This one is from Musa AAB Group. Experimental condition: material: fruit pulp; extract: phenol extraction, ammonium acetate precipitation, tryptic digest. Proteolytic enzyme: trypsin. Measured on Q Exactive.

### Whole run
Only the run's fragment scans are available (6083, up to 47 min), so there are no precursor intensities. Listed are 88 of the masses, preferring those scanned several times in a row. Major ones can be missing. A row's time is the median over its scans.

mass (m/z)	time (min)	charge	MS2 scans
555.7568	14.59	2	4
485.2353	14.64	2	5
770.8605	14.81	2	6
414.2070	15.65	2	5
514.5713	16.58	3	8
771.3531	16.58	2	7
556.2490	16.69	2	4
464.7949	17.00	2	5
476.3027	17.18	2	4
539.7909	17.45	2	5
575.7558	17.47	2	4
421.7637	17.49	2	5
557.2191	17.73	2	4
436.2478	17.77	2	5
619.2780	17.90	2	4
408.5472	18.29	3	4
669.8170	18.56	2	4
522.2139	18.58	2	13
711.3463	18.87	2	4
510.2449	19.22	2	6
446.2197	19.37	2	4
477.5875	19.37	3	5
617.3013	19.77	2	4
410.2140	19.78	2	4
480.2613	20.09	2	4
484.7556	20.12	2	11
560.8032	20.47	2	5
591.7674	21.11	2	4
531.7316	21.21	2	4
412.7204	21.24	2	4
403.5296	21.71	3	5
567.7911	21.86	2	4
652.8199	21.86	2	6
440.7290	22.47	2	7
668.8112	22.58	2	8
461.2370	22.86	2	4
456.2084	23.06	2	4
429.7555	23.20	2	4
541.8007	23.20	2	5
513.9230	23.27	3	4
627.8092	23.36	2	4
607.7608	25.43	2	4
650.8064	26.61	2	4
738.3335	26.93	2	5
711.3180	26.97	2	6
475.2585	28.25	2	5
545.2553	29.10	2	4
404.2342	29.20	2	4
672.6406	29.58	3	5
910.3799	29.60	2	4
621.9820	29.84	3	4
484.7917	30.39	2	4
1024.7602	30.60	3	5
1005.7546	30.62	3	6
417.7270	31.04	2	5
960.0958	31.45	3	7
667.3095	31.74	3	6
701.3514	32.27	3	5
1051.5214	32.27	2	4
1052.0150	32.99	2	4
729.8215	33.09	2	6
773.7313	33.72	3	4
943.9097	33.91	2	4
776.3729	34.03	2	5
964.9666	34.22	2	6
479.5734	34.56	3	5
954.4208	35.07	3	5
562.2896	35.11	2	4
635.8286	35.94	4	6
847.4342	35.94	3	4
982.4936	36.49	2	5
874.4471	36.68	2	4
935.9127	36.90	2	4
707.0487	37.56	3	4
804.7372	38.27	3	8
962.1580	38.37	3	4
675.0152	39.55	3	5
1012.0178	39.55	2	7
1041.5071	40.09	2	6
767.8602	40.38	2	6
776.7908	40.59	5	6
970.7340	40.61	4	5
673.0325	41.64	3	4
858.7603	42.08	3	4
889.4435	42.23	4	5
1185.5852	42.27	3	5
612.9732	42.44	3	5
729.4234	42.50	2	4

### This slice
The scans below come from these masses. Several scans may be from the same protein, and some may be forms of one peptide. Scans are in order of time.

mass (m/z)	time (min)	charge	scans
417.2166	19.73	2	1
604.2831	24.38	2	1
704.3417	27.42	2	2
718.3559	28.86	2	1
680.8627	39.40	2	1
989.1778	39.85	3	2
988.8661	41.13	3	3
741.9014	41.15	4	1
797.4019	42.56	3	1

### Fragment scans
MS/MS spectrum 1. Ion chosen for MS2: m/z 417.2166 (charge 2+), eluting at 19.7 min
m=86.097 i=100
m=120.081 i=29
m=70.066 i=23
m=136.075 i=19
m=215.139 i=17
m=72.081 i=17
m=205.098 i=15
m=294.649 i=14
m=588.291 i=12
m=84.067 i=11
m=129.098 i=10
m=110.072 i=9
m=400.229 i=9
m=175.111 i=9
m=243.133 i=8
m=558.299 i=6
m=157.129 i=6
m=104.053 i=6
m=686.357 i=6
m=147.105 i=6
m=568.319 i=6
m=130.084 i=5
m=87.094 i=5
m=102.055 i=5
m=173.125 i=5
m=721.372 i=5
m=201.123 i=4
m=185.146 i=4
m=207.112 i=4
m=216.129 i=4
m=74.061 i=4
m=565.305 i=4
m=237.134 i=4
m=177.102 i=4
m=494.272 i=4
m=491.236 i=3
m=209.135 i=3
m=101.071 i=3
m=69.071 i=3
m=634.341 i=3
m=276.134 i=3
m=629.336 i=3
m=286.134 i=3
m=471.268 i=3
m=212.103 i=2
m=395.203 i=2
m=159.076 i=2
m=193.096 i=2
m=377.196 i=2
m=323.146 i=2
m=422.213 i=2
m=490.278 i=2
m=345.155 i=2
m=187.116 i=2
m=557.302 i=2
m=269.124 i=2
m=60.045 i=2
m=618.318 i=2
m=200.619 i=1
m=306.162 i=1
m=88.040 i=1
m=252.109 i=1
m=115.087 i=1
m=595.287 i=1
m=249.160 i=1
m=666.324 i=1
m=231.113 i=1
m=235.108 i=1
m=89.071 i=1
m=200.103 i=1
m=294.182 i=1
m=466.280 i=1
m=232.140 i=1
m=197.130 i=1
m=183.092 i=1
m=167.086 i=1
Matched peaks: 60.045: immonium S, 70.066: immonium P, 120.081: immonium F, 177.102: a2, 200.619: y4^2, 205.098: b2, 232.140: y2, 276.134: b3, 345.155: b4-H2O, 400.229: y4, 471.268: y5, 558.299: y6, 629.336: y7, 686.357: y8
Suggested sequence: FGASAPAGR
Estimated probability: 99%
Source protein: transketolase (GSMUA_214210.1, A0A804IAV5, Musa acuminata)

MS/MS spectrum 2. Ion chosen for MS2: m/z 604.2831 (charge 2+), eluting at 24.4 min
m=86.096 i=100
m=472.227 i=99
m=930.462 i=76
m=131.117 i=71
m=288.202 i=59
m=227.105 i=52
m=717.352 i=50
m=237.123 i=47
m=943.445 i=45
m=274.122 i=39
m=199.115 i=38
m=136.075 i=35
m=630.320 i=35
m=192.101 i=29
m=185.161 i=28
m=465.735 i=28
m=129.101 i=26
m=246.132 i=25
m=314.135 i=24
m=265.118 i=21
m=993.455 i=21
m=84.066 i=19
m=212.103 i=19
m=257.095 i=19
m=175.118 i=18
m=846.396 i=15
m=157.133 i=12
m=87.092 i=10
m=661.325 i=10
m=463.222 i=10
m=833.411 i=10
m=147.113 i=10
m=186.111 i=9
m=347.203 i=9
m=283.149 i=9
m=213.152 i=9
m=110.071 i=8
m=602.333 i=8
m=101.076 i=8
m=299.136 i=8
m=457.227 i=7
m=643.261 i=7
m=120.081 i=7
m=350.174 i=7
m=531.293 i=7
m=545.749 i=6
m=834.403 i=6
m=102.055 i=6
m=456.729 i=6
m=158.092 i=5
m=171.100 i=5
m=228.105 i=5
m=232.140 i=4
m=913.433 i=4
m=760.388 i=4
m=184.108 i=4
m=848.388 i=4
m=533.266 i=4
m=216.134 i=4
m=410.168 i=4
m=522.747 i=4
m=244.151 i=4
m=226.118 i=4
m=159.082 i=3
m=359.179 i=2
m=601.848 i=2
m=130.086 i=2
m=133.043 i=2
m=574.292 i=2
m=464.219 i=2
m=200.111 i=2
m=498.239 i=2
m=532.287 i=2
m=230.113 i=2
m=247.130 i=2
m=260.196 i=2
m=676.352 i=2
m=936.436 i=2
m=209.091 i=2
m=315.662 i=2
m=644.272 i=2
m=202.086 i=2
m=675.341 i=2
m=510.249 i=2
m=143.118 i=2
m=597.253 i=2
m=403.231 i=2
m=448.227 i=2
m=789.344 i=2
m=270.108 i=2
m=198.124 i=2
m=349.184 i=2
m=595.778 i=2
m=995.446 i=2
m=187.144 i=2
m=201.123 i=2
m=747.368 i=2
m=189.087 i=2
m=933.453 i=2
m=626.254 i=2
Matched peaks: 102.055: immonium E, 136.075: immonium Y, 158.092: y1-NH3, 175.118: y1, 237.123: a2, 265.118: b2, 314.135: internal PES, 315.662: y6^2, 347.203: y3, 350.174: y7-H2O^2, 359.179: y7^2, 463.222: y9-H2O^2, 472.227: y9^2, 522.747: y10^2, 533.266: y5, 597.253: internal PESPAD, 630.320: y6, 717.352: y7, 846.396: y8, 943.445: y9
Suggested sequence: YTPESPADATR
Estimated probability: 99%
Source protein: transketolase (GSMUA_214210.1, A0A804IAV5, Musa acuminata)

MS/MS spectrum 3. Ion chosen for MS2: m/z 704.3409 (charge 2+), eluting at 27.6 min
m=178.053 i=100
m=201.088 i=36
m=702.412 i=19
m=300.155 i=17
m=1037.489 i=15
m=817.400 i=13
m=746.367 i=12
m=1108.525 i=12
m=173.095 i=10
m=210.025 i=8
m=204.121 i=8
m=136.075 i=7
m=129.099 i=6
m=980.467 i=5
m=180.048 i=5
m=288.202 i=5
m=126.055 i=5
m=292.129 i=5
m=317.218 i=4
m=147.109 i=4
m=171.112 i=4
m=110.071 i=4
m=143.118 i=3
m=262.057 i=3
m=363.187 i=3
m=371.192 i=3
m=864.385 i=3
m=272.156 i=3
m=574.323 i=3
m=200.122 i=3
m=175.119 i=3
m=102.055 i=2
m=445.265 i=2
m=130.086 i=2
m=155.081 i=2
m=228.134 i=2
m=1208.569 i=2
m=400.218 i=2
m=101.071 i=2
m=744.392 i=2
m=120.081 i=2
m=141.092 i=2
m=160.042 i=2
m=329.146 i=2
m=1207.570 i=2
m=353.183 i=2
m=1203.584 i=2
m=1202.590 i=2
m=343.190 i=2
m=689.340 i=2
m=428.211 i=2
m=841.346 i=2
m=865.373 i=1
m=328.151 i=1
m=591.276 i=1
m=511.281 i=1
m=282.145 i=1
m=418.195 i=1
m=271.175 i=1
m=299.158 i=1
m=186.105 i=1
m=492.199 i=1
Matched peaks: 101.071: immonium Q, 102.055: immonium E, 130.086: y1-NH3, 136.075: immonium Y, 173.095: a2, 201.088: b2, 228.134: internal VAG, 282.145: b3-H2O, 292.129: internal AGY, 300.155: b3, 317.218: y3, 353.183: b4-H2O, 371.192: b4, 400.218: a5, 428.211: b5, 574.323: y5, 591.276: b6, 689.340: y6, 746.367: y7, 817.400: y8, 980.467: y9, 1037.489: y10, 1108.525: y11
Suggested sequence: AEVAGYAGDEQLGK
Estimated probability: 99%
Source protein: a variant or close relative of Malate dehydrogenase (GSMUA_113860.1, A0A804IMI5, Musa acuminata)

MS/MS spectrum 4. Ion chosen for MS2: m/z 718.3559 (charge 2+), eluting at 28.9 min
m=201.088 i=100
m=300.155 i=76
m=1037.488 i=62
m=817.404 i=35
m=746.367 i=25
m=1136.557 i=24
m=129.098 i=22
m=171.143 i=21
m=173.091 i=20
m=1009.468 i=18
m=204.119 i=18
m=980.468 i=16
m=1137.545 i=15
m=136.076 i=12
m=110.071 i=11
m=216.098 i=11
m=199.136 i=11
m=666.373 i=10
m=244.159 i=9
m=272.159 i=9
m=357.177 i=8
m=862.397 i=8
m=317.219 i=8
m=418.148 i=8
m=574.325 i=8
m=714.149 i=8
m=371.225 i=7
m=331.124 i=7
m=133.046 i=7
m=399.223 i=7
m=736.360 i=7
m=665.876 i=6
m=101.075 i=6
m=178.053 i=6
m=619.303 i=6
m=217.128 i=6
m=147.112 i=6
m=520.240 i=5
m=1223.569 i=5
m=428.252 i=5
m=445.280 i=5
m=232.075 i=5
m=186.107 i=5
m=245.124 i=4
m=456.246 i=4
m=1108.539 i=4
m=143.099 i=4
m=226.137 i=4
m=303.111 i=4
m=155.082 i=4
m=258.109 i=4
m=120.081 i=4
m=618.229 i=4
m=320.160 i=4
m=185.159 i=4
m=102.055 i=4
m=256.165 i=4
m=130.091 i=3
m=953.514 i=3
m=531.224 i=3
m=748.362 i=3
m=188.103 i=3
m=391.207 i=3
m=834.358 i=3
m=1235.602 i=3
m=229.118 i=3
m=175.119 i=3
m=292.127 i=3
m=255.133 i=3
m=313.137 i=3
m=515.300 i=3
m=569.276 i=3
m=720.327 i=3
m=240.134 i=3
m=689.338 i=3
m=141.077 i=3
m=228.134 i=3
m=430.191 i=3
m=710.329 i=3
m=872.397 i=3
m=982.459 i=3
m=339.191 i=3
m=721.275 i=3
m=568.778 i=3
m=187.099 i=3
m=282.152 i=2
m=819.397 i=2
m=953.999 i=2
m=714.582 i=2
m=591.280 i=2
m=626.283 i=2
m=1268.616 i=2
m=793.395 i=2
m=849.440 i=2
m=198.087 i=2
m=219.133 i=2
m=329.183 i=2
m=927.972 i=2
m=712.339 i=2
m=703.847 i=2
Matched peaks: 102.055: immonium E, 136.076: immonium Y, 147.112: y1, 173.091: a2, 201.088: b2, 229.118: internal EV, 256.165: internal VVG, 258.109: internal EQ, 272.159: a3, 292.127: internal GYA, 300.155: b3, 317.219: y3, 320.160: internal VGY, 399.223: b4, 428.252: y4-NH3, 445.280: y4, 456.246: b5, 568.778: y11^2, 569.276: y11^2 13C, 574.325: y5, 619.303: b6, 689.338: y6, 746.367: y7, 817.404: y8, 862.397: b9, 980.468: y9, 1037.488: y10, 1136.557: y11
Suggested sequence: AEVVGYAGDEQLGK
Estimated probability: 99%
Source protein: Malate dehydrogenase (GSMUA_113860.1, A0A804IMI5, Musa acuminata)

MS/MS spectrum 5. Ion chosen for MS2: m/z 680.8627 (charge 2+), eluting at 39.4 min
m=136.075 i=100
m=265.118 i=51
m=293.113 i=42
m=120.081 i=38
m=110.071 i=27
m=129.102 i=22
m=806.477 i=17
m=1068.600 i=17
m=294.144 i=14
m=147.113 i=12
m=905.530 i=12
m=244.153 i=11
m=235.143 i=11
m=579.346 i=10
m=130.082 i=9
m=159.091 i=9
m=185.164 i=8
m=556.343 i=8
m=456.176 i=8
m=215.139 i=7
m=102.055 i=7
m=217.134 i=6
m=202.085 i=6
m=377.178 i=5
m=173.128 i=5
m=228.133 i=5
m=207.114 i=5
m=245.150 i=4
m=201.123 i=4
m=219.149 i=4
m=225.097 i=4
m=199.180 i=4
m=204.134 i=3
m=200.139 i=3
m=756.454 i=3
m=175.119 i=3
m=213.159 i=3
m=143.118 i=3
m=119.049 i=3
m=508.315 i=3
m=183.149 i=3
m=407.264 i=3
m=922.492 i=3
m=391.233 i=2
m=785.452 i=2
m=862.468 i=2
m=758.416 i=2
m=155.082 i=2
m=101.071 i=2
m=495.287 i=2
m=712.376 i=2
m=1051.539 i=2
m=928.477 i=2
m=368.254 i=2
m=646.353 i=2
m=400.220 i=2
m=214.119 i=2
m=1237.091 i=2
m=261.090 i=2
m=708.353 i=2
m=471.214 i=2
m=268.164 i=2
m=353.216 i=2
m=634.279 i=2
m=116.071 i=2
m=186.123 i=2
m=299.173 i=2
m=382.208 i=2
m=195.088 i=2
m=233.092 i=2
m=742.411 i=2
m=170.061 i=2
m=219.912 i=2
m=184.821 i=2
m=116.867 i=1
Matched peaks: none
Suggested sequence: no peptide assigned

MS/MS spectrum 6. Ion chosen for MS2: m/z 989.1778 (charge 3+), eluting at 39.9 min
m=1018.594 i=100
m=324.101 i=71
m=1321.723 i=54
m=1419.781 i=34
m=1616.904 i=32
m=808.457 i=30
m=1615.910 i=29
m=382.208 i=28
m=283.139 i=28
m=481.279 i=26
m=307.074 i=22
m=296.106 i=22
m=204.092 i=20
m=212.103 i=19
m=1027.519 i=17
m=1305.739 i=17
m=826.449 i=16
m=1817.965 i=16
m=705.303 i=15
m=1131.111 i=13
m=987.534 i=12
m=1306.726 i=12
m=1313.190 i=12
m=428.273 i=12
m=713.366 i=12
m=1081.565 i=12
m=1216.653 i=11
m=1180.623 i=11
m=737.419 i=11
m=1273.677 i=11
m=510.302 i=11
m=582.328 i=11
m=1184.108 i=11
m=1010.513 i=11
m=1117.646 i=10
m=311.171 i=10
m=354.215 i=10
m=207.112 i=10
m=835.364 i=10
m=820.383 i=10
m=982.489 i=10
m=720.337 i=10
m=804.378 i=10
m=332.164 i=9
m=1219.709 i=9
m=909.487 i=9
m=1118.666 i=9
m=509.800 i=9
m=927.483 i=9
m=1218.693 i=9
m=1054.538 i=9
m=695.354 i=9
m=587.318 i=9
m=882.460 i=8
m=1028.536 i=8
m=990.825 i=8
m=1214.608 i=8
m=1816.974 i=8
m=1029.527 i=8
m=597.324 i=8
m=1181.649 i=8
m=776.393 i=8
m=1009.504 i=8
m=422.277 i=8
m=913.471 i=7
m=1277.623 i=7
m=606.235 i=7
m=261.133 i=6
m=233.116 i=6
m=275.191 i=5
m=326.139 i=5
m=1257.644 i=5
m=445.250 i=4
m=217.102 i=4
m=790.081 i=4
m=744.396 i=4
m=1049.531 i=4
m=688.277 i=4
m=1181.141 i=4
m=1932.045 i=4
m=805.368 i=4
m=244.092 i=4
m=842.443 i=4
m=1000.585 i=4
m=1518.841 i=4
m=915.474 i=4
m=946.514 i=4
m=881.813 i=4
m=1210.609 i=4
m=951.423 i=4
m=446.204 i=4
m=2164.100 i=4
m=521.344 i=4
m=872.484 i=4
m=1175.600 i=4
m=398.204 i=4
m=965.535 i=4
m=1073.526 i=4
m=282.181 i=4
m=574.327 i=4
Matched peaks: 212.103: internal PN, 282.181: internal PIA, 283.139: internal PNA, 296.106: a2, 311.171: internal NPV, 324.101: b2, 332.164: internal VTM, 382.208: internal PNAV, 398.204: internal SNPV, 422.277: y3, 445.250: internal VTMI, 446.204: internal MISN, 481.279: internal PNAVV, 509.800: y9^2, 510.302: y9^2 13C, 521.344: y4, 582.328: internal PNAVVT, 597.324: internal PIASEV, 606.235: b5, 688.277: b6-NH3, 705.303: b6, 737.419: y6, 804.378: b7, 808.457: y7, 965.535: y18^2, 1000.585: y9-H2O, 1018.594: y9, 1131.111: y21^2, 1305.739: y12, 1313.190: y25-NH3^2, 1321.723: y25^2, 1419.781: y13, 1518.841: y14, 1615.910: y15, 1616.904: y15 13C, 1816.974: y17, 1817.965: y17 13C
Suggested sequence: YC(+57.02)PNAVVTMISNPVNSTVPIASEVFKK
Estimated probability: 99%
Source protein: Malate dehydrogenase (GSMUA_113860.1, A0A804IMI5, Musa acuminata)

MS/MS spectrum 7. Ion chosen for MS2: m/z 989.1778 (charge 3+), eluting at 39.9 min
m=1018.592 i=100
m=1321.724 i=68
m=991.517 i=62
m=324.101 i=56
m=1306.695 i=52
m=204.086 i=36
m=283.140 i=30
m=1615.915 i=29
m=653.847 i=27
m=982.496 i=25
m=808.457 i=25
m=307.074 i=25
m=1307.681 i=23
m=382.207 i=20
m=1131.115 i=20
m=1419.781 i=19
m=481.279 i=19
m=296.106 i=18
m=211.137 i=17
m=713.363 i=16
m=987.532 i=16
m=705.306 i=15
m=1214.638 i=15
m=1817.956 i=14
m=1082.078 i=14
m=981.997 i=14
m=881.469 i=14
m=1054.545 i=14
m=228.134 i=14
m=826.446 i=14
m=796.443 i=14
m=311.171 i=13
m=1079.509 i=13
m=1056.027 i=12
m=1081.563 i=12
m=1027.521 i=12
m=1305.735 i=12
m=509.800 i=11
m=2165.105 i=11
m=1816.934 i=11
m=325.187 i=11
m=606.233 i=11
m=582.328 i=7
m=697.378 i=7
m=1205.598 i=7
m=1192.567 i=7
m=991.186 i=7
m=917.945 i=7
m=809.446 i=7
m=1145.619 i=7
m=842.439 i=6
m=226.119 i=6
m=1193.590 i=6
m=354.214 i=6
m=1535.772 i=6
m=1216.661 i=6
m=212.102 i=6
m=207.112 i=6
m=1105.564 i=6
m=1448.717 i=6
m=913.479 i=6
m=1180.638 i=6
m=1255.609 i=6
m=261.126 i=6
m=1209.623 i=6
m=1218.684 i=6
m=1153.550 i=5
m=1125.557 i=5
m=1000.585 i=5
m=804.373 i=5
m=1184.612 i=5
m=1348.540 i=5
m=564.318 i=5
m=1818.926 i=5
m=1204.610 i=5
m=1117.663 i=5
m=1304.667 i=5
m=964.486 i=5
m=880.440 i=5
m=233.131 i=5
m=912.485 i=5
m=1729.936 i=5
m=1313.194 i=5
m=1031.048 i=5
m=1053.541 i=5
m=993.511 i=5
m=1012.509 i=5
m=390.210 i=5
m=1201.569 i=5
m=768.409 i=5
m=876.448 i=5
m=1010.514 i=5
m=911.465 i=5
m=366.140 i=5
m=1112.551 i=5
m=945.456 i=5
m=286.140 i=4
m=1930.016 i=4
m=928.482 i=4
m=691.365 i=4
Same precursor as scan 6 and at about the same time. The peaks in common include that scan's y7, y9, y9^2, y12, y13, y15, y21^2 and y25^2.
Matched peaks: 283.140: internal PNA, 296.106: a2, 311.171: internal NPV, 324.101: b2, 382.207: internal PNAV, 481.279: internal PNAVV, 509.800: y9^2, 582.328: internal PNAVVT, 606.233: b5, 705.306: b6, 804.373: b7, 808.457: y7, 1000.585: y9-H2O, 1018.592: y9, 1031.048: y19^2, 1081.563: y20^2, 1117.663: y10, 1131.115: y21^2, 1180.638: y22^2, 1305.735: y12, 1313.194: y25-NH3^2, 1321.724: y25^2, 1419.781: y13, 1615.915: y15, 1729.936: y16
Suggested sequence: YC(+57.02)PNAVVTMISNPVNSTVPIASEVFKK
Estimated probability: 90%
Source protein: Malate dehydrogenase (GSMUA_113860.1, A0A804IMI5, Musa acuminata)

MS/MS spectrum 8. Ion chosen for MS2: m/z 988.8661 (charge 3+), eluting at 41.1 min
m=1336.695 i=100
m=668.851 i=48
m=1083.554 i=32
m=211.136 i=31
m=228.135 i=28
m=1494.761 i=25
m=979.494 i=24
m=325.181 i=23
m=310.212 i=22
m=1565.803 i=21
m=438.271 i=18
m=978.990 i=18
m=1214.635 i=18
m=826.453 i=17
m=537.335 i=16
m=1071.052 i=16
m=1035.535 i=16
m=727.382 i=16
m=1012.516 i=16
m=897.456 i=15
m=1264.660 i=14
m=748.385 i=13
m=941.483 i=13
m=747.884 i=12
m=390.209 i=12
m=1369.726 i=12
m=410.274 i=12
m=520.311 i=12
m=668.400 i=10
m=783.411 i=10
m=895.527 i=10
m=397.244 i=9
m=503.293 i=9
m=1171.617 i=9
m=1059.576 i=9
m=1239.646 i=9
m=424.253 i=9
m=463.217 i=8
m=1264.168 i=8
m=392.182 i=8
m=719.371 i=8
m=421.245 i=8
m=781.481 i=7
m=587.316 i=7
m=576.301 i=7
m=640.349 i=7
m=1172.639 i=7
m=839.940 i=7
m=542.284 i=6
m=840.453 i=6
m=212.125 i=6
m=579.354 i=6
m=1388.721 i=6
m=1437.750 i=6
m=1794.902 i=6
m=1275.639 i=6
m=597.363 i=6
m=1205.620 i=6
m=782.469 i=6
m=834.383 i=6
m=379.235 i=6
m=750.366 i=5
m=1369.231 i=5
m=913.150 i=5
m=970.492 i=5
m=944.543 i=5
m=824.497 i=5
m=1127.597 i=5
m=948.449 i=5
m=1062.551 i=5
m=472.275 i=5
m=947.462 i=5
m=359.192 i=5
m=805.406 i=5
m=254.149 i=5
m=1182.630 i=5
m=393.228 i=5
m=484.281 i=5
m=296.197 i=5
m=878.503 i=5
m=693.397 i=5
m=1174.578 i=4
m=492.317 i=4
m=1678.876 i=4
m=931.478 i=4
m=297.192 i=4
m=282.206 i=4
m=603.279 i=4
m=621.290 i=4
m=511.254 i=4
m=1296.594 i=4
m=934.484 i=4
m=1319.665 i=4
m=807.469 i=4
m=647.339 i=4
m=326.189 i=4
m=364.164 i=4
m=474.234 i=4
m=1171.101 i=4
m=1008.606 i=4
Matched peaks: 228.135: b2, 254.149: internal PGV, 297.192: a3, 310.212: internal PLV, 325.181: b3, 359.192: internal SSLA, 390.209: y3, 392.182: internal LYD, 397.244: internal PLVS, 410.274: a4, 421.245: b4-NH3, 424.253: internal NPLV, 438.271: b4, 463.217: internal ALYD, 503.293: y4, 511.254: internal PGVAAD, 520.311: b5-NH3, 537.335: b5, 542.284: y10^2, 597.363: internal PLVSSL, 640.349: y5, 668.851: y13^2, 693.397: b7-H2O, 719.371: y14^2, 727.382: y6, 747.884: y15^2, 748.385: y15^2 13C, 783.411: y16^2, 807.469: b8-NH3, 824.497: b8, 826.453: y7, 839.940: y17^2, 878.503: b9-NH3, 895.527: b9, 897.456: y18^2, 913.150: y27^3, 941.483: y8, 970.492: y19-NH3^2, 978.990: y19^2, 979.494: y19^2 13C, 1008.606: b10, 1012.516: y9, 1035.535: y20^2, 1062.551: y21-NH3^2, 1071.052: y21^2, 1083.554: y10, 1127.597: y22^2, 1171.101: y23^2, 1182.630: y11, 1205.620: y24-H2O^2, 1214.635: y24^2, 1239.646: y12, 1264.168: y25^2, 1264.660: y25^2 13C, 1319.665: y13-NH3, 1336.695: y13, 1369.231: y27^2, 1369.726: y27^2 13C, 1437.750: y14, 1494.761: y15, 1565.803: y16, 1678.876: y17
Suggested sequence: LNPLVSSLALYDIAGTPGVAADVSHINTR
Estimated probability: 99%
Source protein: Malate dehydrogenase (GSMUA_113860.1, A0A804IMI5, Musa acuminata)

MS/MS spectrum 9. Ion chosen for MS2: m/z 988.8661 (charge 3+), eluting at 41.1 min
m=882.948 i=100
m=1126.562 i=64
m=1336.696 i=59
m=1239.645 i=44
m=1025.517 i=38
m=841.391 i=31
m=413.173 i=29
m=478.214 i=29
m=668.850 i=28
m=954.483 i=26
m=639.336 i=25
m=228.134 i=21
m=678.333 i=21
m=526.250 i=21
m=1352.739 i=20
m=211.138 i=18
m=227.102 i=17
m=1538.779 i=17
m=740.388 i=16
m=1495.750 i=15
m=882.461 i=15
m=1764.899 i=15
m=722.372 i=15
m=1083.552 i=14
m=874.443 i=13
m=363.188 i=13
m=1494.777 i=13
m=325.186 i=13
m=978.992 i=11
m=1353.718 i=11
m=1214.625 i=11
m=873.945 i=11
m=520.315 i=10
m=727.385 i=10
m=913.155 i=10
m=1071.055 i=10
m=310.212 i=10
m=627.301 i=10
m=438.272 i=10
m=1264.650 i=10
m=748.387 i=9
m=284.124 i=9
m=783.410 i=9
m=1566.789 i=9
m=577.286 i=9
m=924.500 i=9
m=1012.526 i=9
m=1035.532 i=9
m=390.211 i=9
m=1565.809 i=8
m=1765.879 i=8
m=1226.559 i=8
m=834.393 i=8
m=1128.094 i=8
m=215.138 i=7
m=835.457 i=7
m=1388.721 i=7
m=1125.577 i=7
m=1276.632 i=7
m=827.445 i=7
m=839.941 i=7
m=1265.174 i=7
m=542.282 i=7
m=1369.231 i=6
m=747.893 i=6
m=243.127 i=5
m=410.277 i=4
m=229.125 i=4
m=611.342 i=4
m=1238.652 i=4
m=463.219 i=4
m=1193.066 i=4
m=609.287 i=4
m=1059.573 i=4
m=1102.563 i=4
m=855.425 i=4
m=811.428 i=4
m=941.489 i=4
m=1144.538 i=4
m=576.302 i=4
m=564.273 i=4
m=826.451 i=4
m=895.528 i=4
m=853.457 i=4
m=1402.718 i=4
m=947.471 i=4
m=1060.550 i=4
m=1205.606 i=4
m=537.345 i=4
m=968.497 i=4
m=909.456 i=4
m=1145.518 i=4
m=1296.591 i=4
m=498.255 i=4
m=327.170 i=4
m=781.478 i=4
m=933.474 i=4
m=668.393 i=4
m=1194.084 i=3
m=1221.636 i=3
Same precursor as scan 8 and at about the same time. Shared peaks include scan 8's y16^2, y17^2, y19^2, y20^2, y21^2, y24^2, y27^2 and y27^3.
Matched peaks: 228.134: b2, 310.212: internal PLV, 325.186: b3, 390.211: y3, 410.277: a4, 438.272: b4, 463.219: internal ALYD, 498.255: y9-NH3^2, 520.315: b5-NH3, 537.345: b5, 542.282: y10^2, 668.850: y13^2, 727.385: y6, 747.893: y15^2, 783.410: y16^2, 826.451: y7, 839.941: y17^2, 895.528: b9, 913.155: y27^3, 941.489: y8, 978.992: y19^2, 1012.526: y9, 1035.532: y20^2, 1071.055: y21^2, 1083.552: y10, 1205.606: y24-H2O^2, 1214.625: y24^2, 1221.636: y12-H2O, 1239.645: y12, 1336.696: y13, 1369.231: y27^2, 1494.777: y15, 1565.809: y16
Suggested sequence: LNPLVSSLALYDIAGTPGVAADVSHINTR
Estimated probability: 99%
Source protein: Malate dehydrogenase (GSMUA_113860.1, A0A804IMI5, Musa acuminata)

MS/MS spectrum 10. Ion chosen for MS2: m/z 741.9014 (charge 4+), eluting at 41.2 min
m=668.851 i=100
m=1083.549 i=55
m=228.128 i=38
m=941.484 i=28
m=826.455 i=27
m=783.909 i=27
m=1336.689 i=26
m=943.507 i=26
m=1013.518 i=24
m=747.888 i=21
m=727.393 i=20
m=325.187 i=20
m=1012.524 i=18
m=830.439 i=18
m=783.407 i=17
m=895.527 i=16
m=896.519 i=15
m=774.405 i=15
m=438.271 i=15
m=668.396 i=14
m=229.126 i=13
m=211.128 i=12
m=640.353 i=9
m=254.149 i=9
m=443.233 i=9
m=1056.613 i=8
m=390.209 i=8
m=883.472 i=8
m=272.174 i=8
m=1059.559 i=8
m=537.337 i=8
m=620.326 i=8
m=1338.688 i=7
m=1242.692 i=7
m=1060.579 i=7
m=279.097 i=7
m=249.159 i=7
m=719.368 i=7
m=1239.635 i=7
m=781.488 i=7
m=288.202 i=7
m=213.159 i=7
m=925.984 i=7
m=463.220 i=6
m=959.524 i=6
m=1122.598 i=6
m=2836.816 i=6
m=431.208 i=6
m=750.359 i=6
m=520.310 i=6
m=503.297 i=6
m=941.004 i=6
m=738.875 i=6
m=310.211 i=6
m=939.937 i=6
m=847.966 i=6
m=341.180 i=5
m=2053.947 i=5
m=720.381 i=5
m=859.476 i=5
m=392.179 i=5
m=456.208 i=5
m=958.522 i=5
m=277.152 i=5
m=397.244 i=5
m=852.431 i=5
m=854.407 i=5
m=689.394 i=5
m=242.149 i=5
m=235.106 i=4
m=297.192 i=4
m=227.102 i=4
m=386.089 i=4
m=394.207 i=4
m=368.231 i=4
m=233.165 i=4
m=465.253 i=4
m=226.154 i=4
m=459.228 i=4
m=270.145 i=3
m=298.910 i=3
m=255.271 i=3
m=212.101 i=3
Same neutral mass as scan 8, in a different charge state and at about the same time. Recurring here: scan 8's y9, y10, y12, y13, y13^2, y14^2, y15^2 and y16^2.
Matched peaks: 212.101: internal NP, 213.159: internal LV, 242.149: internal IAG, 254.149: internal PGV, 279.097: internal YD, 297.192: a3, 310.211: internal PLV, 325.187: b3, 390.209: y3, 392.179: internal LYD, 397.244: internal PLVS, 438.271: b4, 463.220: internal ALYD, 503.297: y4, 520.310: b5-NH3, 537.337: b5, 620.326: y12^2, 640.353: y5, 668.851: y13^2, 719.368: y14^2, 727.393: y6, 738.875: y15-H2O^2, 747.888: y15^2, 774.405: y16-H2O^2, 783.407: y16^2, 783.909: y16^2 13C, 826.455: y7, 895.527: b9, 941.484: y8, 1012.524: y9, 1083.549: y10, 1239.635: y12, 1336.689: y13
Suggested sequence: LNPLVSSLALYDIAGTPGVAADVSHINTR
Estimated probability: 99%
Source protein: Malate dehydrogenase (GSMUA_113860.1, A0A804IMI5, Musa acuminata)

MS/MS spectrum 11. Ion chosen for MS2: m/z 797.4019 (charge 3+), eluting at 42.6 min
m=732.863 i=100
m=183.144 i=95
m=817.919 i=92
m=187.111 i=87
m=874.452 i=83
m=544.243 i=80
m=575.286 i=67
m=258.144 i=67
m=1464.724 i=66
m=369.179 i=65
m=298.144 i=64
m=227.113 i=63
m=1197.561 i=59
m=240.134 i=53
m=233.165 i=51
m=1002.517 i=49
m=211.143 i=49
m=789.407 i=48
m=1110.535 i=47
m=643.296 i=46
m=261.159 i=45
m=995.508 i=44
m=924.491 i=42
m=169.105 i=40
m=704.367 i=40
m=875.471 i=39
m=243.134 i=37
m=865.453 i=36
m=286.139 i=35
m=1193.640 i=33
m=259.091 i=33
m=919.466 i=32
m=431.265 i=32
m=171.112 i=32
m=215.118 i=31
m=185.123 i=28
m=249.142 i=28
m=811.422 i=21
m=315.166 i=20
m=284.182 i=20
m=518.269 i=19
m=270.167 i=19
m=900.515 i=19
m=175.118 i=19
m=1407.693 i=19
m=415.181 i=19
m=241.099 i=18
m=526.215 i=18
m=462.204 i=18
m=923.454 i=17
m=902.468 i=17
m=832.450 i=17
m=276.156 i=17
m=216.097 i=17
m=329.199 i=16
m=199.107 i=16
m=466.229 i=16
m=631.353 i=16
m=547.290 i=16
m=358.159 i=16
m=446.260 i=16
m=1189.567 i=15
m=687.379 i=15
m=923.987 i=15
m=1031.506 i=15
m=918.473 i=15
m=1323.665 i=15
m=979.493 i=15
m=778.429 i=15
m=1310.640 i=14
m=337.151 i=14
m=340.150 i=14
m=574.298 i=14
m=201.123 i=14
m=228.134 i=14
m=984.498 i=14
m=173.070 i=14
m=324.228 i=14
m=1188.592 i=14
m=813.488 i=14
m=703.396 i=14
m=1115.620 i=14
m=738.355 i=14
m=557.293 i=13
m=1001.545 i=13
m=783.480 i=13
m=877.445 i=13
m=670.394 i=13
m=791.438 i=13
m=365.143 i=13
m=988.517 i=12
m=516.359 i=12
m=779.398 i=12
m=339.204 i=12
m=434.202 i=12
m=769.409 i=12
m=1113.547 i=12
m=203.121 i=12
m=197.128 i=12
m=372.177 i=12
Matched peaks: 215.118: y4-NH3^2, 228.134: internal GLG, 258.144: a3, 276.156: y2, 286.139: b3, 315.166: internal KEG, 340.150: internal EEV-H2O, 358.159: internal EEV, 372.177: internal LEE, 415.181: b4, 446.260: y4, 526.215: b5-H2O, 557.293: y5-H2O, 643.296: b6, 703.396: y6, 704.367: y12^2, 732.863: y13^2, 738.355: b7-H2O, 789.407: y14^2, 817.919: y15^2, 832.450: y7, 865.453: y16-H2O^2, 874.452: y16^2, 923.987: y17^2, 979.493: y18-H2O^2, 988.517: y18^2, 995.508: y8, 1110.535: y9, 1113.547: b21-H2O^2, 1193.640: b12, 1197.561: y10, 1310.640: y11, 1407.693: y12, 1464.724: y13
Suggested sequence: N(+0.98)GLEEVLGLGPLSDYEKEGLEK
Estimated probability: 98%
Source protein: Malate dehydrogenase (GSMUA_113860.1, A0A804IMI5, Musa acuminata)

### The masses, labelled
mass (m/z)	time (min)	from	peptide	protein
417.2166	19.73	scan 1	FGASAPAGR	transketolase (A0A804IAV5)
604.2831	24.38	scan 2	YTPESPADATR	transketolase (A0A804IAV5)
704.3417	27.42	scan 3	AEVAGYAGDEQLGK	a variant or close relative of Malate dehydrogenase (A0A804IMI5)
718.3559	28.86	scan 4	AEVVGYAGDEQLGK	Malate dehydrogenase (A0A804IMI5)
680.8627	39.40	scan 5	no label	-
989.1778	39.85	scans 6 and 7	YC(+57.02)PNAVVTMISNPVNSTVPIASEVFKK	Malate dehydrogenase (A0A804IMI5)
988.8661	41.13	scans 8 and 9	LNPLVSSLALYDIAGTPGVAADVSHINTR	Malate dehydrogenase (A0A804IMI5)
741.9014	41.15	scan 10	LNPLVSSLALYDIAGTPGVAADVSHINTR	Malate dehydrogenase (A0A804IMI5)
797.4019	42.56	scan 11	N(+0.98)GLEEVLGLGPLSDYEKEGLEK	Malate dehydrogenase (A0A804IMI5)

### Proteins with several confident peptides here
- Scans 1 and 2: 2 peptides of transketolase (GSMUA_214210.1, A0A804IAV5, Musa acuminata). These scans cover residues 435-445 and 724-732 of its 751 residues.
- Scans 3, 4, 6, 7, 8, 9, 10 and 11: 5 peptides of Malate dehydrogenase (GSMUA_113860.1, A0A804IMI5, Musa acuminata) or of its close relatives.